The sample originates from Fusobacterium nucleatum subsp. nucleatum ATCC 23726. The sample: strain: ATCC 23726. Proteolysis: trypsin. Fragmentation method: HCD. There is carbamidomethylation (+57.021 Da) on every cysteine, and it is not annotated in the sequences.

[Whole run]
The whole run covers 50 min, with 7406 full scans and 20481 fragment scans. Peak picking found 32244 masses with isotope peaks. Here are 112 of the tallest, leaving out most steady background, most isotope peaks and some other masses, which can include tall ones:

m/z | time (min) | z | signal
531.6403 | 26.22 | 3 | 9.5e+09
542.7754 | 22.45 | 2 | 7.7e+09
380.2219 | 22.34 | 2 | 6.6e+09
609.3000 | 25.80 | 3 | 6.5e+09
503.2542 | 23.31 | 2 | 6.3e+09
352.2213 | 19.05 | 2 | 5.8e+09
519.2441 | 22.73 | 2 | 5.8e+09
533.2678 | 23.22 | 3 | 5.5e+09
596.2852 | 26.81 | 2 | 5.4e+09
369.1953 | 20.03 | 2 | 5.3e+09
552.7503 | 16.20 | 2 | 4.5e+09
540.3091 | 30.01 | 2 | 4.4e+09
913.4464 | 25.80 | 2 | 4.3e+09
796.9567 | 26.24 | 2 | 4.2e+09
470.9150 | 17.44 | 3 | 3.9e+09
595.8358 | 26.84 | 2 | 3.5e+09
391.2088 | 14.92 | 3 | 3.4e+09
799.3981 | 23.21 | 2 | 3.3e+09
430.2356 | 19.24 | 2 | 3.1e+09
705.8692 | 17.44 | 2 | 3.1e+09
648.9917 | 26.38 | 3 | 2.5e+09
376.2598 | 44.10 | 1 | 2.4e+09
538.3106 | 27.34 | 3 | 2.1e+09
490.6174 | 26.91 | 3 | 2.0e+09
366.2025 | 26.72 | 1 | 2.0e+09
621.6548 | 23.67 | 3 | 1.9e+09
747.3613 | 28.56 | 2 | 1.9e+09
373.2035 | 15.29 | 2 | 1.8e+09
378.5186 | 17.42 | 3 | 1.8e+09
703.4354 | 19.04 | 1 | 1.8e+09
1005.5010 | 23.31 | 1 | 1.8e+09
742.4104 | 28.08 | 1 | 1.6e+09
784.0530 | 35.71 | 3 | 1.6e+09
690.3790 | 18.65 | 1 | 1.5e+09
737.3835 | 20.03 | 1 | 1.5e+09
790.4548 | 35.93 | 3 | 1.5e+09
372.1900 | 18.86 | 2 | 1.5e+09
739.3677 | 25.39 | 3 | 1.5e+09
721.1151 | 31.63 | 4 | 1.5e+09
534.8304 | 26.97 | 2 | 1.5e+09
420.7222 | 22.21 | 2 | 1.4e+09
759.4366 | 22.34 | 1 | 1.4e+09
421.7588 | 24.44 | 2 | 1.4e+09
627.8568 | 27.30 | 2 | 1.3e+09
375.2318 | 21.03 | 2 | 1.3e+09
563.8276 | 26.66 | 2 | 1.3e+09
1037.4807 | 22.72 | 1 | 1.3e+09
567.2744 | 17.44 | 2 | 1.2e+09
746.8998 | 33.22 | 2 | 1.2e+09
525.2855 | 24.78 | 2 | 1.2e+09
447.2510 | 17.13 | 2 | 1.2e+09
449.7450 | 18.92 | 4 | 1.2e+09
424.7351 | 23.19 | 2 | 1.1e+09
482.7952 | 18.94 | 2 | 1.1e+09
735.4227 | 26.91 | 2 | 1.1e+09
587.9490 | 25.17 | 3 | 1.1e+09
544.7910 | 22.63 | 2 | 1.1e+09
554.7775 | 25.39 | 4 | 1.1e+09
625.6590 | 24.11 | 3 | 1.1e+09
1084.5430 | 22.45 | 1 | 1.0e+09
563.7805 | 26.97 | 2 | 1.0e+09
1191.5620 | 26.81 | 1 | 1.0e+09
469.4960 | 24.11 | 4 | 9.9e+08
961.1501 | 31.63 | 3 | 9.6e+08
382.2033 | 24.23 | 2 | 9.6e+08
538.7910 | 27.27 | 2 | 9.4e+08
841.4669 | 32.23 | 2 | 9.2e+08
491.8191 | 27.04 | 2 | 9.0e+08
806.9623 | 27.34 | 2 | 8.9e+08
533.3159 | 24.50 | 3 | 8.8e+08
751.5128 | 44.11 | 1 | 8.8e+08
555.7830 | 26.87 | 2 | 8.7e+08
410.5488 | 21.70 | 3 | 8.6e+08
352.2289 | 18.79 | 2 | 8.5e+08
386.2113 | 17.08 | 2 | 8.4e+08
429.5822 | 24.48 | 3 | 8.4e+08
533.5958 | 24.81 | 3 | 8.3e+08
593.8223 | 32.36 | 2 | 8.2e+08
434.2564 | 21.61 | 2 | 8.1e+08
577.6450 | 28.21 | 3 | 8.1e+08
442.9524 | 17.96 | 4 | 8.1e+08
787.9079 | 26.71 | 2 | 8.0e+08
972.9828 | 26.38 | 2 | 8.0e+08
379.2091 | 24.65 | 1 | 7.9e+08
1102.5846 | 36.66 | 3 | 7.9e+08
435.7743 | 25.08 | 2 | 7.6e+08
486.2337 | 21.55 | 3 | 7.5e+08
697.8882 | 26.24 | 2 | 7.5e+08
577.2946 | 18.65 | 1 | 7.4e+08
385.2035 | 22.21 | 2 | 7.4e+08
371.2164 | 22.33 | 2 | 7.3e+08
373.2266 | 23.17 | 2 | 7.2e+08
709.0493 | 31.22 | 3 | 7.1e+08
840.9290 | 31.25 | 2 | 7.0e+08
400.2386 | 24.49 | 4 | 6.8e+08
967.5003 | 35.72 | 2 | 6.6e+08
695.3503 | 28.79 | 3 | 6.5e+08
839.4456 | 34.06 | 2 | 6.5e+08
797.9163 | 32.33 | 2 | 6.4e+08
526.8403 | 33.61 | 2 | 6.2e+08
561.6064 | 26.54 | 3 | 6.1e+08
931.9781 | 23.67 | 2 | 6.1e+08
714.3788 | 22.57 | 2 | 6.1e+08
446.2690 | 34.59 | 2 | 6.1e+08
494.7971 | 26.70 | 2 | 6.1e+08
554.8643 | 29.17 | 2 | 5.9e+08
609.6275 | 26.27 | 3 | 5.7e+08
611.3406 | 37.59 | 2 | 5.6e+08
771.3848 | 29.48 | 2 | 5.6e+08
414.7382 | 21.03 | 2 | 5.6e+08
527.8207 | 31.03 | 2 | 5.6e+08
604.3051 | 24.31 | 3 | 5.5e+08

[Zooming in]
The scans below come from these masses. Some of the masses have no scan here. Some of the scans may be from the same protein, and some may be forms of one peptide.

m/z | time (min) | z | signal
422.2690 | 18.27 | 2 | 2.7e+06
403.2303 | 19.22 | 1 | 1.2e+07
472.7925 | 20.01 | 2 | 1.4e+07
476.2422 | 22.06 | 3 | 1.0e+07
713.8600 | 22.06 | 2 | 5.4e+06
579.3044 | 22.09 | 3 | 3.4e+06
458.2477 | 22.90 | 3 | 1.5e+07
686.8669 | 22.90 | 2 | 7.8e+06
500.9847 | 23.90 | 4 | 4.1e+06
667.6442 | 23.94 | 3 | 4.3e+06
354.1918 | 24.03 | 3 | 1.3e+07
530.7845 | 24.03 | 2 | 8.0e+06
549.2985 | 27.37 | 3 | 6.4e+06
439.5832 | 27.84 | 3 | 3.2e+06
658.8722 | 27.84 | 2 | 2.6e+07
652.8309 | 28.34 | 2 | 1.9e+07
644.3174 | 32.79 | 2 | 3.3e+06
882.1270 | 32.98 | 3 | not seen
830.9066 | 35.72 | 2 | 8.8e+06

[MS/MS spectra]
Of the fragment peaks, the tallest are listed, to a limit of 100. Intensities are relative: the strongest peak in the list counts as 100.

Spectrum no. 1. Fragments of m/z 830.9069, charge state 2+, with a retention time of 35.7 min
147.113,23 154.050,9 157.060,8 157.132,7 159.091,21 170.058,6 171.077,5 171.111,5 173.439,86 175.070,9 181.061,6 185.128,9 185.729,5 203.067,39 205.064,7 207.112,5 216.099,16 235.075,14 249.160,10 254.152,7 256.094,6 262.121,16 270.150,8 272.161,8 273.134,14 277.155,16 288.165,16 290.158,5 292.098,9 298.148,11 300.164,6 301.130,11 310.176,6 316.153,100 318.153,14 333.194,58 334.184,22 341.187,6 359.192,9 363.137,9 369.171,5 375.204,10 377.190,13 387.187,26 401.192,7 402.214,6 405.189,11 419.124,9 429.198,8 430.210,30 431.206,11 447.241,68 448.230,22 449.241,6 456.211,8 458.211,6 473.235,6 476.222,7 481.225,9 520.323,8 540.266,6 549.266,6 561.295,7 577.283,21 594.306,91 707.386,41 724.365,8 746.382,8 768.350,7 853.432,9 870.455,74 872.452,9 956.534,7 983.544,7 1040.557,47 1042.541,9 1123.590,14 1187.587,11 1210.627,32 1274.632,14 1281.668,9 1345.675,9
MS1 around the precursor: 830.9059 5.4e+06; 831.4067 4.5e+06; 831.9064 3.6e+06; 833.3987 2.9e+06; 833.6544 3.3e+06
Assignments:
- b3, 316.15
- y4, 594.31
- y6, 870.46
- y3, 447.24
- y2, 333.19
- y8, 1040.56
- y5, 707.39
- b2, 203.07
- y10-CH4SO, 1210.63
- y3-NH3, 430.21
- b4, 387.19
- y1, 147.11
- y4-NH3, 577.28
- imm. W, 159.09
- internal IY, 277.16
- internal FN, 262.12
- y10, 1274.63
- internal NW-CO, 273.13
- internal SM[Oxidation], 235.08
- y9, 1187.59
- internal NW, 301.13
- internal IY-CO, 249.16
- internal IFN, 375.20
- y11-CH4SO, 1281.67
- internal ASM[Oxidation]G, 363.14
- a4, 359.19
- internal SM[Oxidation]G, 292.10
- internal LA, 185.13
- y6-NH3, 853.43
- y11, 1345.68
- a2, 175.07
- internal LAS, 272.16
- b5-H2O, 456.21
- internal M[Oxidation]G, 205.06
- y7, 983.54
- internal LAS-H2O, 254.15
- b4-H2O, 369.17
Interpretation: SDLASM[Oxidation]GIYIFNWK (confident, 99%)
Protein: Glucose-1-phosphate adenylyltransferase (glgC, Q8RF63)

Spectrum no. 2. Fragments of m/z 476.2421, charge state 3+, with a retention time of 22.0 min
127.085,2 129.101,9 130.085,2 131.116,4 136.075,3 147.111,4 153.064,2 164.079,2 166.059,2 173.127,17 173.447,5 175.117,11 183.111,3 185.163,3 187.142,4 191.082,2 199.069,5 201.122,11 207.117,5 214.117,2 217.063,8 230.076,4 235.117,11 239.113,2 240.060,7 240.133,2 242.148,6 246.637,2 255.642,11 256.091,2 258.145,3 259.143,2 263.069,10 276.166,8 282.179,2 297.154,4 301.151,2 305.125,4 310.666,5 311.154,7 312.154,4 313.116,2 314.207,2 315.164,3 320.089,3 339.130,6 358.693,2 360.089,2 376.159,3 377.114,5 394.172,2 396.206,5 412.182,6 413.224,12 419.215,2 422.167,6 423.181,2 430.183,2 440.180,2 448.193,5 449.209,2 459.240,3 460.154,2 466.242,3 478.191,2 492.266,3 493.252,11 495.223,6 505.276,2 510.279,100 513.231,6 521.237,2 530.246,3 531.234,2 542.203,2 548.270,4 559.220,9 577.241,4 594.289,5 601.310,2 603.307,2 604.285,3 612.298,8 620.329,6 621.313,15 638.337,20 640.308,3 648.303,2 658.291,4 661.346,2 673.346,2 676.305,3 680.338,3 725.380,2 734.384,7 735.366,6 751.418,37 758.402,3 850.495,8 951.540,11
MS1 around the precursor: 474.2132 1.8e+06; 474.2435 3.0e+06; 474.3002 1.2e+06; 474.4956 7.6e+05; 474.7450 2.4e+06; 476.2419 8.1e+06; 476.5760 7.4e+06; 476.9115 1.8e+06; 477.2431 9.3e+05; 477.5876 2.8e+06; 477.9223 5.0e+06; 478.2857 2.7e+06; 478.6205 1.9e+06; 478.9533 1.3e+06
Assignments:
- y4, 510.28
- y6, 751.42
- y5, 638.34
- internal VT-CO, 173.13
- y5-NH3, 621.31
- y3, 413.22
- internal PH, 235.12
- y4-NH3, 493.25
- y8, 951.54
- internal VT, 201.12
- y1, 175.12
- y4^2, 255.64
- b2, 263.07
- b6-H2O, 559.22
- y7, 850.50
- b7-CH4SO, 612.30
- y2, 276.17
- y6-NH3, 734.38
- y5-NH3^2, 311.15
- y5-H2O, 620.33
- internal LQ, 242.15
- b5-CH4SO, 412.18
- b6-CH4SO, 513.23
- b4, 377.11
- y5-H2O^2, 310.67
- y3^2, 207.12
- y3-NH3, 396.21
- b2-CH4SO, 199.07
- b7-H2O, 658.29
- internal DGG, 230.08
- y4-H2O, 492.27
- internal GGVT, 315.16
- internal GVT, 258.15
- internal VT-H2O, 183.11
- b3, 320.09
- b7, 676.31
- internal GGV, 214.12
- internal GVT-H2O, 240.13
- y4-H2O^2, 246.64
- b4-CH4SO, 313.12
- b3-CH4SO, 256.09
- a7, 648.30
- b8-CH4SO, 725.38
- y2-NH3, 259.14
- internal HT, 239.11
- internal TVL, 314.21
Interpretation: M[Oxidation]DGGVTVLQPHTR (confident, 99%)
Protein: Glucose-1-phosphate adenylyltransferase (glgC, Q8RF63)

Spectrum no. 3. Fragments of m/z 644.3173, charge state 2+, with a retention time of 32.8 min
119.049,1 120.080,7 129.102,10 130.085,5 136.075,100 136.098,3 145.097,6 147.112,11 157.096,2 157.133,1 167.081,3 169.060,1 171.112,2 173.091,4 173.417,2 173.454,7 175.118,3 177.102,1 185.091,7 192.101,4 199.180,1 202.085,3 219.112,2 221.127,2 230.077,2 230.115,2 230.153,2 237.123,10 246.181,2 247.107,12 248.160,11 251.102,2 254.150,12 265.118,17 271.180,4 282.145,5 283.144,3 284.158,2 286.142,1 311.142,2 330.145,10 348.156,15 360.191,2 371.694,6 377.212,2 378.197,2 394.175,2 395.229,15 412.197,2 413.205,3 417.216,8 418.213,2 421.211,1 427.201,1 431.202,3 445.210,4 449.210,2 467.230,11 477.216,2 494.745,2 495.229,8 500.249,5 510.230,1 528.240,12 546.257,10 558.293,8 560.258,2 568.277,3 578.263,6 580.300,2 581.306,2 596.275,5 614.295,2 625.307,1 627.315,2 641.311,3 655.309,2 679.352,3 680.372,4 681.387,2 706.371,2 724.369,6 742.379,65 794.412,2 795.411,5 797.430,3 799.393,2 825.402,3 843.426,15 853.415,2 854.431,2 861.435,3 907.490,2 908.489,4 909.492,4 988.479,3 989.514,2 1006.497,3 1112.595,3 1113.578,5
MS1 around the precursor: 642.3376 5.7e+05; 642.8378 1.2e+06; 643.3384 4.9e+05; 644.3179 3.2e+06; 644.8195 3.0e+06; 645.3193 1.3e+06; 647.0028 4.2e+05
Assignments:
- imm. Y, 136.08
- y6, 742.38
- b3-NH3, 265.12
- y7, 843.43
- internal PSY, 348.16
- y3, 395.23
- b5-H2O, 528.24
- a3, 254.15
- y2, 248.16
- y1, 147.11
- y1-H2O, 129.10
- internal PSY-H2O, 330.15
- b5, 546.26
- y8-NH3^2, 495.23
- y4, 558.29
- a4, 417.22
- imm. F, 120.08
- internal PS, 185.09
- y6-H2O, 724.37
- y6^2, 371.69
- internal PSYFT, 596.28
- y1-NH3, 130.09
- b3, 282.15
- b4, 445.21
- y8, 1006.50
- y7-H2O^2, 413.21
- internal PS-H2O, 167.08
- y8-H2O, 988.48
- internal YF-CO, 283.14
- y5-H2O, 627.32
- internal SY, 251.10
- y8-H2O^2, 494.75
- internal YF, 311.14
- y2-H2O, 230.15
- y3-NH3, 378.20
- internal GI, 171.11
- internal PS-CO, 157.10
- b2, 169.06
- b6-H2O, 625.31
- b4-H2O, 427.20
- internal TPS, 286.14
Interpretation: [Gln->pyro-Glu]-QGIYTPSYFTK (confident, 99%)
Protein: Glucose-1-phosphate adenylyltransferase (glgC, Q8RF63)

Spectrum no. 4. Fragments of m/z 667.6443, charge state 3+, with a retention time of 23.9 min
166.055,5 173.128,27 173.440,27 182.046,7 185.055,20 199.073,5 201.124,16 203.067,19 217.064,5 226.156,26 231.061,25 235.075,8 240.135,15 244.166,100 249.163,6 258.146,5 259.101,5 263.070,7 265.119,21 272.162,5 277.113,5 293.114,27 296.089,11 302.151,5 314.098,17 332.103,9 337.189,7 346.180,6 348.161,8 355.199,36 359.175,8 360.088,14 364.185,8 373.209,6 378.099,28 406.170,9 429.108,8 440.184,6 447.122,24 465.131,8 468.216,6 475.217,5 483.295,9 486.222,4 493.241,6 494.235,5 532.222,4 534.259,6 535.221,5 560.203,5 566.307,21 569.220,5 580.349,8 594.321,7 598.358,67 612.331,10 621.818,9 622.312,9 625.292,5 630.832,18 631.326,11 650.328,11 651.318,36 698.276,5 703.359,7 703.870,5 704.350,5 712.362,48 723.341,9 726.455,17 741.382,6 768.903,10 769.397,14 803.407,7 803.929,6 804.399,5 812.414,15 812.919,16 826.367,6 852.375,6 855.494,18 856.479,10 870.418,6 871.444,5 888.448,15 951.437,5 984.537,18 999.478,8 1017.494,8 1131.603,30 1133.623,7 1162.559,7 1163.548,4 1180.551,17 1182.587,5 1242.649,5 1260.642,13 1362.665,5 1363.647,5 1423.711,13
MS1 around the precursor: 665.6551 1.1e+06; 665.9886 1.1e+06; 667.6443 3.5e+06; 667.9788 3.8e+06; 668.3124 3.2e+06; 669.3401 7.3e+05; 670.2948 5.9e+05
Assignments:
- y2, 244.17
- y5, 598.36
- y11^2, 712.36
- y3-H2O, 355.20
- y9, 1131.60
- b3, 378.10
- internal SI-CO, 173.13
- internal YE, 293.11
- y2-H2O, 226.16
- b2, 231.06
- b4-H2O, 447.12
- y9^2, 566.31
- internal YE-CO, 265.12
- a2, 203.07
- y7, 855.49
- y8, 984.54
- y10^2, 630.83
- y6, 726.46
- b3-CH4SO, 314.10
- y13^2 13C, 812.92
- internal SI, 201.12
- y13^2, 812.41
- internal EK-H2O, 240.14
- b3-H2O, 360.09
- y10, 1260.64
- y11, 1423.71
- y12^2, 768.90
- y10-H2O^2, 621.82
- y4-H2O, 483.30
- y10-NH3^2, 622.31
- internal M[Oxidation]SI, 348.16
- internal SIY, 364.19
- b4, 465.13
- y5-H2O, 580.35
- internal M[Oxidation]S, 235.08
- y13-H2O^2, 803.41
- internal DM[Oxidation], 263.07
- y11-H2O^2, 703.36
- internal FEEK, 534.26
- internal SIY-H2O, 346.18
- internal YEF, 440.18
- y3, 373.21
- internal M[Oxidation]S-H2O, 217.06
- y10-H2O, 1242.65
- internal EK, 258.15
- b5-H2O, 560.20
Interpretation: DDM[Oxidation]SIYEFEEKPKEPK (confident, 99%)
Protein: Glucose-1-phosphate adenylyltransferase (glgC, Q8RF63)

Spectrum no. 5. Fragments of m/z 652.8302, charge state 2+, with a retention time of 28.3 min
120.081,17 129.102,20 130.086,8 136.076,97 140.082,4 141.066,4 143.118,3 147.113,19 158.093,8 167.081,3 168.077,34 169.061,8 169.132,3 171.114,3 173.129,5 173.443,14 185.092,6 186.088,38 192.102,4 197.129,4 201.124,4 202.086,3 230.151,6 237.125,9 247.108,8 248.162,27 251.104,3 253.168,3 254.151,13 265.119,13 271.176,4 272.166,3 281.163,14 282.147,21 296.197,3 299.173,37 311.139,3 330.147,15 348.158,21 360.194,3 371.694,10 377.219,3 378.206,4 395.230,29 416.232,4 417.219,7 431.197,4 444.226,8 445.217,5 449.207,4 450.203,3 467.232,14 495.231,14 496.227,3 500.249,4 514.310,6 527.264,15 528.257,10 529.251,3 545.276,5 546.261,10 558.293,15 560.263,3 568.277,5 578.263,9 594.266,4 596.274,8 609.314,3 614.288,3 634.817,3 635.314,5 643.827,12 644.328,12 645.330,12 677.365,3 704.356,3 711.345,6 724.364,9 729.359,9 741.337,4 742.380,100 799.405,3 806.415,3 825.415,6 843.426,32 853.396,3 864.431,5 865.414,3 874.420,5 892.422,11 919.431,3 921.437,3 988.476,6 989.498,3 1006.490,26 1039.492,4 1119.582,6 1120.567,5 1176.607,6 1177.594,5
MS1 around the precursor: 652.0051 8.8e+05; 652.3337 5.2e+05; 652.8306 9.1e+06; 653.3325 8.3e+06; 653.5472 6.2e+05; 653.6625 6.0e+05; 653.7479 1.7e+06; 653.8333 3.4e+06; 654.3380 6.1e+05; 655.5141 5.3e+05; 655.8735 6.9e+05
Against scan 3, this peptide measures about 17.03 Da heavier. The peaks in common include scan 3's y1, y2, y3, y4, y6, y6^2, y7 and y8. Moved by the same mass: that scan's b2 to 186.09, b3 to 299.17.
Assignments:
- y6, 742.38
- imm. Y, 136.08
- b2, 186.09
- b3, 299.17
- b2-H2O, 168.08
- y7, 843.43
- y3, 395.23
- y2, 248.16
- y8, 1006.49
- internal PSY, 348.16
- b3-NH3, 282.15
- y1-H2O, 129.10
- y1, 147.11
- imm. F, 120.08
- y4, 558.29
- internal PSY-H2O, 330.15
- b3-H2O, 281.16
- y8-NH3^2, 495.23
- internal YT, 265.12
- y5, 645.33
- precursor-H2O^2 13C, 644.33
- precursor-H2O^2, 643.83
- b8-H2O, 892.42
- y6^2, 371.69
- b5-NH3, 546.26
- y6-H2O, 724.36
- internal YT-CO, 237.13
- b7-H2O, 729.36
- a2, 158.09
- internal PSYFT, 596.27
- b4-H2O, 444.23
- y1-NH3, 130.09
- b2-NH3, 169.06
- internal YT-H2O, 247.11
- y9, 1119.58
- internal PS, 185.09
- y2-H2O, 230.15
- y8-H2O, 988.48
- y10, 1176.61
- y7-H2O, 825.42
- b5-H2O, 545.28
- b9-H2O, 1039.49
- y3-NH3, 378.21
- internal YTPS, 449.21
- a3, 271.18
- internal PS-H2O, 167.08
- y3-H2O, 377.22
- internal GI, 171.11
- internal YF, 311.14
- internal SY, 251.10
- internal GI-CO, 143.12
Interpretation: QGIYTPSYFTK (confident, 99%)
Protein: Glucose-1-phosphate adenylyltransferase (glgC, Q8RF63)

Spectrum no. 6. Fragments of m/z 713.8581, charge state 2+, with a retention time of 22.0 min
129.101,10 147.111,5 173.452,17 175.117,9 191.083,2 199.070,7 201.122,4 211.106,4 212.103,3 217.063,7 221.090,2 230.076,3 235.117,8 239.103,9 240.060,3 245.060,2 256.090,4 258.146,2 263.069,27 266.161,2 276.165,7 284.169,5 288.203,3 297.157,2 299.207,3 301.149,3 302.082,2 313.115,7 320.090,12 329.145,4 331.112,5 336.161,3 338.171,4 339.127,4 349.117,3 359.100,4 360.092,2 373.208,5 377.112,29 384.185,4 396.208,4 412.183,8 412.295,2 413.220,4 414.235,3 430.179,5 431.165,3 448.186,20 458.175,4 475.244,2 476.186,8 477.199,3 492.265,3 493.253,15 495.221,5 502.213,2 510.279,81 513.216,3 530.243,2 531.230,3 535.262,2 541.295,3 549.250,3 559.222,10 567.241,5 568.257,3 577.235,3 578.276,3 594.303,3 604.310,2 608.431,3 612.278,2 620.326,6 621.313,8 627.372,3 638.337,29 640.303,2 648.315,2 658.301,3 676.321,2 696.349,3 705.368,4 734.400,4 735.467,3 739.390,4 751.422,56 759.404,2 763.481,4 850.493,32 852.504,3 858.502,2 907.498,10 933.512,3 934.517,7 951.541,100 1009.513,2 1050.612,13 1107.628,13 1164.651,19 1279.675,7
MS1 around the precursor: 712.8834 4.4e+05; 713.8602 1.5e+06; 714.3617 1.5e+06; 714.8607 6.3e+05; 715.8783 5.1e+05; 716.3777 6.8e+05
The same neutral mass as scan 2, in a different charge state and at about the same time. Recurring here: that scan's y1, y2, y3, y4, y5, y6, y7 and y8.
Assignments:
- y8, 951.54
- y4, 510.28
- y6, 751.42
- y7, 850.49
- b4, 377.11
- y5, 638.34
- b2, 263.07
- a5, 448.19
- y11, 1164.65
- y4-NH3, 493.25
- y9, 1050.61
- y10, 1107.63
- b3, 320.09
- b6-H2O, 559.22
- y1, 175.12
- internal PH, 235.12
- b5-CH4SO, 412.18
- b5, 476.19
- y5-NH3, 621.31
- y8-NH3, 934.52
- y12, 1279.68
- y2, 276.17
- b4-CH4SO, 313.12
- b2-CH4SO, 199.07
- y5-H2O, 620.33
- b4-H2O, 359.10
- y3, 413.22
- internal DGGV, 329.15
- y6-NH3, 734.40
- internal VT, 201.12
- b5-H2O, 458.18
- y8-H2O, 933.51
- internal DGG, 230.08
- b6, 577.24
- a4, 349.12
- y4-H2O, 492.27
- internal GVT, 258.15
- b3-H2O, 302.08
- b2-H2O, 245.06
Interpretation: M[Oxidation]DGGVTVLQPHTR (confident, 99%)
Protein: Glucose-1-phosphate adenylyltransferase (glgC, Q8RF63)

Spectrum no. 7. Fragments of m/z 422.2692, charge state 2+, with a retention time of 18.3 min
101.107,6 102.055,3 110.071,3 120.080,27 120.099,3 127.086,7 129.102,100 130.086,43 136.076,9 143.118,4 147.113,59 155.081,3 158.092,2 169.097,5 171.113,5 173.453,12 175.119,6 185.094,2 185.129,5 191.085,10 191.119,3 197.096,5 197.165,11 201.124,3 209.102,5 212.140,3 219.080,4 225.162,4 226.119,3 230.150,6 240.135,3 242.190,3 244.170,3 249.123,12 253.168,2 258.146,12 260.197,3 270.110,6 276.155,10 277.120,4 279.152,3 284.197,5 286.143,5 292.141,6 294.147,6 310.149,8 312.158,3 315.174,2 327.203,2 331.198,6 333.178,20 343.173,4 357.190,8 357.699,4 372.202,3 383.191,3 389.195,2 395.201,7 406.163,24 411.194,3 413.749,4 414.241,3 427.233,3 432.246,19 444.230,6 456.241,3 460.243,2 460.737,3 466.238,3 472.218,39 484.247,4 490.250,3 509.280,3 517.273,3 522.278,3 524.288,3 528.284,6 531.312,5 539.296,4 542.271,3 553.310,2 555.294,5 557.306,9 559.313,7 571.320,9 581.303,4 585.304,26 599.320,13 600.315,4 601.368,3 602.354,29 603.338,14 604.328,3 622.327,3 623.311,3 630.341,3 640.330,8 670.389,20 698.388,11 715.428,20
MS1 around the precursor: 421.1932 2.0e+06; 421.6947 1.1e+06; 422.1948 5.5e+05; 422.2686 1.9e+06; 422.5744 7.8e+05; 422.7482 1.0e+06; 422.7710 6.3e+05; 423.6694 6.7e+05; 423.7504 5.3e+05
Assignments:
- y1-H2O, 129.10
- y1, 147.11
- y1-NH3, 130.09
- y6, 602.35
- y3, 333.18
- y7, 715.43
- y4, 432.25
- y2-H2O, 258.15
- y2, 276.16
- a1, 101.11
- y5, 531.31
- internal IAV, 284.20
- internal VGE, 286.14
- precursor-NH3^2, 413.75
- b2-NH3, 225.16
- y4-H2O, 414.24
- imm. E, 102.06
- b2, 242.19
- internal AVVG, 327.20
Interpretation: KIAVVGEK (confident, 99%)
Protein: Glucose-1-phosphate adenylyltransferase (glgC, Q8RF63)

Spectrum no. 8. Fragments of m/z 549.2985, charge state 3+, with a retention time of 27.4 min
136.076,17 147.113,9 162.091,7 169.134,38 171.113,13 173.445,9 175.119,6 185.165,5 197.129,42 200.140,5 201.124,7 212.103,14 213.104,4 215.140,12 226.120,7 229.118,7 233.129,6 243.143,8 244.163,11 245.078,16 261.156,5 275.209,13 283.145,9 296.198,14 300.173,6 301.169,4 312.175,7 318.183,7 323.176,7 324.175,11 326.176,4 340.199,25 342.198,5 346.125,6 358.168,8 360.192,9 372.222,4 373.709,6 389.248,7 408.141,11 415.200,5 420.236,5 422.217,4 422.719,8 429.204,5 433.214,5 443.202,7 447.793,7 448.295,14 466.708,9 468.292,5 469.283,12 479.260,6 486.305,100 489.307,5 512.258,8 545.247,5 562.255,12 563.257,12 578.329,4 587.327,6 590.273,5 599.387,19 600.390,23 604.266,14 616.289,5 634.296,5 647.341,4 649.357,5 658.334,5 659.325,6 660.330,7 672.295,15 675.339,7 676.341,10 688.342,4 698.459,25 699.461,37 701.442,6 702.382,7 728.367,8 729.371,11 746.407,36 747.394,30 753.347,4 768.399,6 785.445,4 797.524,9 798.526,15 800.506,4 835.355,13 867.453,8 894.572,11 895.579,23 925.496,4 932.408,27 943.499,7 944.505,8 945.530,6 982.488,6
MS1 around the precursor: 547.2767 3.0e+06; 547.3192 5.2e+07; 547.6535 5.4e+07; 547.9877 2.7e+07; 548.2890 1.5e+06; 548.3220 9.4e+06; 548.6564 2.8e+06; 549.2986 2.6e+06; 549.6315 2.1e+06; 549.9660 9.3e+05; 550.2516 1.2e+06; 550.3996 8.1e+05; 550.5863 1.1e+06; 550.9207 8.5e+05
Assignments:
- y8, 746.41
- a2, 215.14
- y1, 147.11
- y3-H2O, 243.14
- y14^2, 702.38
- y5, 479.26
- y8^2, 373.71
- y12^2, 587.33
- y7, 649.36
- y3, 261.16
- y6, 578.33
- b3-H2O, 326.18
Interpretation: ELTEDLAKPAVAFGGK (possible, 45%); ELTEDIAKPAVAFGGK (possible, 45%)
Protein: Glucose-1-phosphate adenylyltransferase (glgC, Q8RF63)

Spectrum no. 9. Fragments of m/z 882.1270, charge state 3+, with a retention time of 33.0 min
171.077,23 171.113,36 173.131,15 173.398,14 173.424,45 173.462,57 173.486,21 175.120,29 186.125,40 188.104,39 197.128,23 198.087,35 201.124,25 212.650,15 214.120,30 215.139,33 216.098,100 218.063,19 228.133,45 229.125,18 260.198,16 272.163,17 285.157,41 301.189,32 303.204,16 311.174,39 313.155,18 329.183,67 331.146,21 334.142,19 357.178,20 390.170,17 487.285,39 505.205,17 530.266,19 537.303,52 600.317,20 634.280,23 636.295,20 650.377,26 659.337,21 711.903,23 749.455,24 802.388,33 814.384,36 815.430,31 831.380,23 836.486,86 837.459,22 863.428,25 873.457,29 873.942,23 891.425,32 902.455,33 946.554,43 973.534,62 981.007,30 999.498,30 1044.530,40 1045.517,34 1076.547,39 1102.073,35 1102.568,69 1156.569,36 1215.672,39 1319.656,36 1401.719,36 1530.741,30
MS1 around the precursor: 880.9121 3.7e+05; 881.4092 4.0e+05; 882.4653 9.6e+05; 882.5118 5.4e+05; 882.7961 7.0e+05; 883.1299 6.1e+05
Assignments:
- b2, 216.10
- y8, 836.49
- y10, 1102.57
- b3, 329.18
- y9, 973.53
- y5, 537.30
- y19^2, 1044.53
- internal KG, 186.13
- y9^2, 487.29
- b3-H2O, 311.17
- a2, 188.10
- y11, 1215.67
- y13, 1401.72
- b2-H2O, 198.09
- y20^2, 1102.07
- b19-H2O^2, 1045.52
- internal TL, 215.14
- b8, 902.46
- a3, 301.19
- y15^2, 815.43
- y6, 650.38
- y7, 749.46
- internal TL-H2O, 197.13
- internal GCI, 331.15
- y3, 303.20
Interpretation: NTLIDKGCIVEGEIEHSVIFSGVK (confident, 99%)
Protein: Glucose-1-phosphate adenylyltransferase (glgC, Q8RF63)

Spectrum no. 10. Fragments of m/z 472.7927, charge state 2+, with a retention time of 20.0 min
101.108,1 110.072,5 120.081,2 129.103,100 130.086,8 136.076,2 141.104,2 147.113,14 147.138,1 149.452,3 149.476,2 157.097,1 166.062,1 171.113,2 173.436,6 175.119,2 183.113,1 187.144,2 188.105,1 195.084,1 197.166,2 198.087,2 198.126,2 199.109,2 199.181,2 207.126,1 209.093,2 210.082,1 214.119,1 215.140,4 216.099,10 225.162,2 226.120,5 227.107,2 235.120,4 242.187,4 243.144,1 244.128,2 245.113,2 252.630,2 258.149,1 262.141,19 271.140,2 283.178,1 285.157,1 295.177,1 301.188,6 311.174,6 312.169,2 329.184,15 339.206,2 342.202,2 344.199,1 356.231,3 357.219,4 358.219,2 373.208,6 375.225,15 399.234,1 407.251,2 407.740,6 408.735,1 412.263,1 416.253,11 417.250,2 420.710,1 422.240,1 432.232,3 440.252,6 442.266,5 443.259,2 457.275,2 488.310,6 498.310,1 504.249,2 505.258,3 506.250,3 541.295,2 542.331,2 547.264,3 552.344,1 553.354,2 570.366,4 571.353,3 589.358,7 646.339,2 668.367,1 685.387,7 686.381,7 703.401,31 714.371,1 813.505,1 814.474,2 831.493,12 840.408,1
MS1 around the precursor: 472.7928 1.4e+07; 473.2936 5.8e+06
Assignments:
- y1-H2O, 129.10
- y6, 703.40
- y2, 262.14
- internal NTL, 329.18
- y3, 375.23
- y1, 147.11
- y7, 831.49
- y7^2, 416.25
- internal NT, 216.10
- y1-NH3, 130.09
- y6-NH3, 686.38
- y5, 589.36
- y6-H2O, 685.39
- y7-NH3^2, 407.74
- internal NTL-H2O, 311.17
- b4-NH3, 440.25
- y4, 488.31
- internal NTLI, 442.27
- y3-H2O, 357.22
- b2, 242.19
- b5, 570.37
- internal TL, 215.14
- y5-H2O, 571.35
- b3, 356.23
- y2-H2O, 244.13
- b4, 457.28
- internal TL-CO, 187.14
- b3-NH3, 339.21
- y7-H2O^2, 407.25
- y7-NH3, 814.47
- internal NT-H2O, 198.09
- b2-NH3, 225.16
- internal LID, 342.20
- y2-NH3, 245.11
- internal KN, 243.14
- internal NT-CO, 188.11
- imm. K, 101.11
Interpretation: IKNTLIDK (confident, 99%)
Protein: Glucose-1-phosphate adenylyltransferase (glgC, Q8RF63)

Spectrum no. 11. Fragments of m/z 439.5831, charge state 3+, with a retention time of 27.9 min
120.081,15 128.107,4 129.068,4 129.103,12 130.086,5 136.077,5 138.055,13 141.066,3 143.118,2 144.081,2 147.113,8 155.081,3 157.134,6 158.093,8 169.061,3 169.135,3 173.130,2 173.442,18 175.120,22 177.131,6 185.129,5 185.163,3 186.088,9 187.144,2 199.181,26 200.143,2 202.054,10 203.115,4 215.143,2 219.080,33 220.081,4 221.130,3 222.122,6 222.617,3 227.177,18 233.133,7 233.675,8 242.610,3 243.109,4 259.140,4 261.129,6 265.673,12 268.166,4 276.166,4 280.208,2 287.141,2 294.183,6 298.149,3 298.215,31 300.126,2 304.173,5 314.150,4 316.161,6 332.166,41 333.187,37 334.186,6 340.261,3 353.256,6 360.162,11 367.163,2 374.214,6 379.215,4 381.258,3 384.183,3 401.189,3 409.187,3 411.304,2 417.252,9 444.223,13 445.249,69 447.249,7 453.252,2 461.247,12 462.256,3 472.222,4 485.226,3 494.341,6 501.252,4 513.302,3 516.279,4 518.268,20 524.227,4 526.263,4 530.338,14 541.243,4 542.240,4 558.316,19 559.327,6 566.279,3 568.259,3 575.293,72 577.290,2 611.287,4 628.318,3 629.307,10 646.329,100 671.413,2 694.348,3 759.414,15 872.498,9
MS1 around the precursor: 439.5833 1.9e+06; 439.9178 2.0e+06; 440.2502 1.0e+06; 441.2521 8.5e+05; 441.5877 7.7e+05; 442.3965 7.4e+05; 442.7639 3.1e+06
Assignments:
- y7, 646.33
- y6, 575.29
- b4, 445.25
- internal IAM[Oxidation], 332.17
- y3, 333.19
- internal AM[Oxidation], 219.08
- b3, 298.22
- a2, 199.18
- y1, 175.12
- y5, 518.27
- b2, 227.18
- y8, 759.41
- y4-NH3, 444.22
- y4, 461.25
- y7-NH3, 629.31
- y9, 872.50
- a4, 417.25
- internal GQ, 186.09
- y1-NH3, 158.09
- internal M[Oxidation]I-CO, 233.13
- y4-H2O^2, 222.12
- y3-NH3, 316.16
- internal IA-CO, 157.13
- internal M[Oxidation]I, 261.13
- internal M[Oxidation]IL, 374.21
- internal IA, 185.13
- internal AG, 129.07
- internal GGQ, 243.11
- y2-NH3, 259.14
- y2, 276.17
- y7-H2O, 628.32
- y4-NH3^2, 222.62
- b6, 671.41
Interpretation: IIAM[Oxidation]ILAGGQGTR (confident, 99%)
Protein: Glucose-1-phosphate adenylyltransferase (glgC, Q8RF63)

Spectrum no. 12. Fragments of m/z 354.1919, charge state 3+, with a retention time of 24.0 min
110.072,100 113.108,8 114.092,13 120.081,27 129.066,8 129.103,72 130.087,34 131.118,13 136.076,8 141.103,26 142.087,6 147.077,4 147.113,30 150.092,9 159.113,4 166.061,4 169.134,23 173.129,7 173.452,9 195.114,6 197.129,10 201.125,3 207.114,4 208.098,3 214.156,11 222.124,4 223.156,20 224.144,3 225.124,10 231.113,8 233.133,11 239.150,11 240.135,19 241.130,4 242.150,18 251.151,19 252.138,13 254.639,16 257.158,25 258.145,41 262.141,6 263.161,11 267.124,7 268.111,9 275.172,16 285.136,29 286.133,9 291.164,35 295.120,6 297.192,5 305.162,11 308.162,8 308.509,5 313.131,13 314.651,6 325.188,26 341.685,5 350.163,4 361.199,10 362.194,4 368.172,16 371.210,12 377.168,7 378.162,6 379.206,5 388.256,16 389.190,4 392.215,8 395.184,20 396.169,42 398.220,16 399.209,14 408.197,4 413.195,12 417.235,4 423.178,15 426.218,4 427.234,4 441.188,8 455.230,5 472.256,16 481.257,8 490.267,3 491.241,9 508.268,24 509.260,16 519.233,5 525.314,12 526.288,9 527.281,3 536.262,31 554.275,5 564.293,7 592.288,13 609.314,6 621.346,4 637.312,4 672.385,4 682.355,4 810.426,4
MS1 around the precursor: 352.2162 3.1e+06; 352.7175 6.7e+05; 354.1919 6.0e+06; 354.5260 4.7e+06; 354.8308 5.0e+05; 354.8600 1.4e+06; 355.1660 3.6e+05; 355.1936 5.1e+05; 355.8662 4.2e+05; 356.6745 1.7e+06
Assignments:
- imm. H, 110.07
- y1-H2O, 129.10
- y2-NH3, 258.15
- y1-NH3, 130.09
- y1, 147.11
- imm. F, 120.08
- b3-CH4SO, 325.19
- internal FHI, 398.22
- b4-CH4SO, 472.26
- y3, 388.26
- y2, 275.17
- y4, 525.31
- internal QFH, 413.20
- y4^2, 263.16
- a2, 233.13
- b2-CH4SO, 197.13
- y6-NH3^2, 392.22
- b5-CH4SO, 609.31
- b4-NH3, 519.23
- y5, 672.39
- b3, 389.19
Interpretation: M[Oxidation]LQFHIQK (confident, 98%)
Protein: Glucose-1-phosphate adenylyltransferase (glgC, Q8RF63)

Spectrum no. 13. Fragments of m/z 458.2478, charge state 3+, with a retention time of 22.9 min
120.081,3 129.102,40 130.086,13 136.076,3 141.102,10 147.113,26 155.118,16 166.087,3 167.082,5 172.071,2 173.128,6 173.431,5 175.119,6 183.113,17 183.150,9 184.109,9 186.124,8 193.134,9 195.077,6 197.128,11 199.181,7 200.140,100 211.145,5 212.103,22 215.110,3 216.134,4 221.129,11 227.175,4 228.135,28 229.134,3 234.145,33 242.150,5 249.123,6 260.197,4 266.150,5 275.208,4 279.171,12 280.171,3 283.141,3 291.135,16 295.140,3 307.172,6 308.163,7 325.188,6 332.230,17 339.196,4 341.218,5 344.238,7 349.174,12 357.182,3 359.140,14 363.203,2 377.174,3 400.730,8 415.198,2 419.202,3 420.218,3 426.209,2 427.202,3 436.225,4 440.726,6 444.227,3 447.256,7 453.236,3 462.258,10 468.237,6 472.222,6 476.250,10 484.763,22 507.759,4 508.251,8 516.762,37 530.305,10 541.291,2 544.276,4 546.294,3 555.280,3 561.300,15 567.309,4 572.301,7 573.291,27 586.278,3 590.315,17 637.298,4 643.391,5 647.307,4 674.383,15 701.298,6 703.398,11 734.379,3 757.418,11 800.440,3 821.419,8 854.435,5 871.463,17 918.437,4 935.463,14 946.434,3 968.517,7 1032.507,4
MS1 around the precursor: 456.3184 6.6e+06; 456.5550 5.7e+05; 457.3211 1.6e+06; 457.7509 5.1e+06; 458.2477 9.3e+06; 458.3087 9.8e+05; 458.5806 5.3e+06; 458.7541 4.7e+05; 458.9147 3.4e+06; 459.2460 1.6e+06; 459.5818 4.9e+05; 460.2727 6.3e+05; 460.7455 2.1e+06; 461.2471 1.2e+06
Assignments:
- a2, 200.14
- y1-H2O, 129.10
- y9^2, 516.76
- b2, 228.14
- y1, 147.11
- y9-CH4SO^2, 484.76
- y3, 332.23
- y8-CH4SO, 871.46
- y5, 561.30
- y6, 674.38
- y8, 935.46
- internal PNM[Oxidation], 359.14
- y1-NH3, 130.09
- y7-CH4SO, 757.42
- y9-NH3^2, 508.25
- y7, 821.42
- y4, 447.26
- y9-CH4SO, 968.52
- y8^2, 468.24
- internal IPNM[Oxidation], 472.22
- internal IPN, 325.19
- b3, 341.22
- y9, 1032.51
- y5-NH3, 544.28
- y9-H2O^2, 507.76
- y8-NH3, 918.44
- y2, 275.21
Interpretation: NIIPNM[Oxidation]LNDGKK (confident, 99%)
Protein: Glucose-1-phosphate adenylyltransferase (glgC, Q8RF63)

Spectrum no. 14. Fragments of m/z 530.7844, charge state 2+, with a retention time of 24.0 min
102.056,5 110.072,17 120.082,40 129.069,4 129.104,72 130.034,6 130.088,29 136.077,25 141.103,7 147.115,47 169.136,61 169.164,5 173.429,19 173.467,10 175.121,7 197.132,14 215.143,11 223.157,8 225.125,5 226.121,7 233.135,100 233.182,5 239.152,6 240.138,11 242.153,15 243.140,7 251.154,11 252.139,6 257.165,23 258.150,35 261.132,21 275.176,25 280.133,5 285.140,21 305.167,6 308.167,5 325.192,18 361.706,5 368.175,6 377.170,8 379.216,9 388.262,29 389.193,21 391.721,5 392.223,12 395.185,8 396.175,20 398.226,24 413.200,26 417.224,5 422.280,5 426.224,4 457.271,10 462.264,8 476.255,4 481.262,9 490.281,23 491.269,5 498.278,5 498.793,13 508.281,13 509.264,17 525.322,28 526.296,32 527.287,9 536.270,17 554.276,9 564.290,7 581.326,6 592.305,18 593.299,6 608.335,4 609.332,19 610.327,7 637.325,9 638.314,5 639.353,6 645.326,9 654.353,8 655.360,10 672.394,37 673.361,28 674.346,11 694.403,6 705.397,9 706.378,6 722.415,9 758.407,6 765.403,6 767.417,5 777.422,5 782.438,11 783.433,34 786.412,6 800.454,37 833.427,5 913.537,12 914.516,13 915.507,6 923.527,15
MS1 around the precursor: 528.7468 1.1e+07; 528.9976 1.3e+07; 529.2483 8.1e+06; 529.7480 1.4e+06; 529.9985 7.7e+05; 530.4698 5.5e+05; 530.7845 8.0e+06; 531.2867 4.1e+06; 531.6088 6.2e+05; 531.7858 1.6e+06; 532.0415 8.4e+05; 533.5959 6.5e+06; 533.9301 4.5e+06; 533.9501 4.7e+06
Same neutral mass as scan 12, at another charge and at about the same time. Shared peaks include scan 12's b3, y1, y2, y3, y4 and y5.
Assignments:
- a2, 233.14
- y1-H2O, 129.10
- y1, 147.12
- imm. F, 120.08
- y6, 800.45
- y5, 672.39
- y2-NH3, 258.15
- y6-NH3, 783.43
- y3, 388.26
- y1-NH3, 130.09
- y4, 525.32
- internal QFH, 413.20
- y2, 275.18
- internal FHI, 398.23
- y2-H2O, 257.17
- b3, 389.19
- b2, 261.13
- b3-CH4SO, 325.19
- imm. H, 110.07
- b4, 536.27
- b2-CH4SO, 197.13
- precursor-CH4SO^2, 498.79
- y7, 913.54
- y6-NH3^2, 392.22
- y5-NH3, 655.36
- y7^2, 457.27
- internal HIQ, 379.22
- b6, 786.41
Interpretation: M[Oxidation]LQFHIQK (confident, 99%)
Protein: Glucose-1-phosphate adenylyltransferase (glgC, Q8RF63)

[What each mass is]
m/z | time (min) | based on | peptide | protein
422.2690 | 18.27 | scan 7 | KIAVVGEK | glgC
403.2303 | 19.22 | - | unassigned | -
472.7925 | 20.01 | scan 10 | IKNTLIDK | glgC
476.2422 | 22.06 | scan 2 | M[Oxidation]DGGVTVLQPHTR | glgC
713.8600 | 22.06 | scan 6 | M[Oxidation]DGGVTVLQPHTR | glgC
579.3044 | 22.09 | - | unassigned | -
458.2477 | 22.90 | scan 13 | NIIPNM[Oxidation]LNDGKK | glgC
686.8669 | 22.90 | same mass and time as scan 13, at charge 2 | NIIPNM[Oxidation]LNDGKK | glgC
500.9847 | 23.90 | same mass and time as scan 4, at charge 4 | DDM[Oxidation]SIYEFEEKPKEPK | glgC
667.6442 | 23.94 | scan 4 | DDM[Oxidation]SIYEFEEKPKEPK | glgC
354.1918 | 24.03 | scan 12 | M[Oxidation]LQFHIQK | glgC
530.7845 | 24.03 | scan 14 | M[Oxidation]LQFHIQK | glgC
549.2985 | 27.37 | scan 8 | ELTEDLAKPAVAFGGK (I or L uncertain) | glgC
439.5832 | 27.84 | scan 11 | IIAM[Oxidation]ILAGGQGTR | glgC
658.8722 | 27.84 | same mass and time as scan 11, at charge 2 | IIAM[Oxidation]ILAGGQGTR | glgC
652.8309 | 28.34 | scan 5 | QGIYTPSYFTK | glgC
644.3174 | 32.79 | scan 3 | [Gln->pyro-Glu]-QGIYTPSYFTK | glgC
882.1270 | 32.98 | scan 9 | NTLIDKGCIVEGEIEHSVIFSGVK | glgC
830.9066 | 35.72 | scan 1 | SDLASM[Oxidation]GIYIFNWK | glgC

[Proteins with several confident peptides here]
- Scans 1, 2, 3, 4, 5, 6, 7, 8, 9, 10, 11, 12, 13 and 14: 11 peptides of Glucose-1-phosphate adenylyltransferase (glgC, Q8RF63). These scans cover residues 8-20, 23-38, 83-95, 141-148, 174-203, 225-236, 282-292, 296-321 and 367-374 of its 384 residues.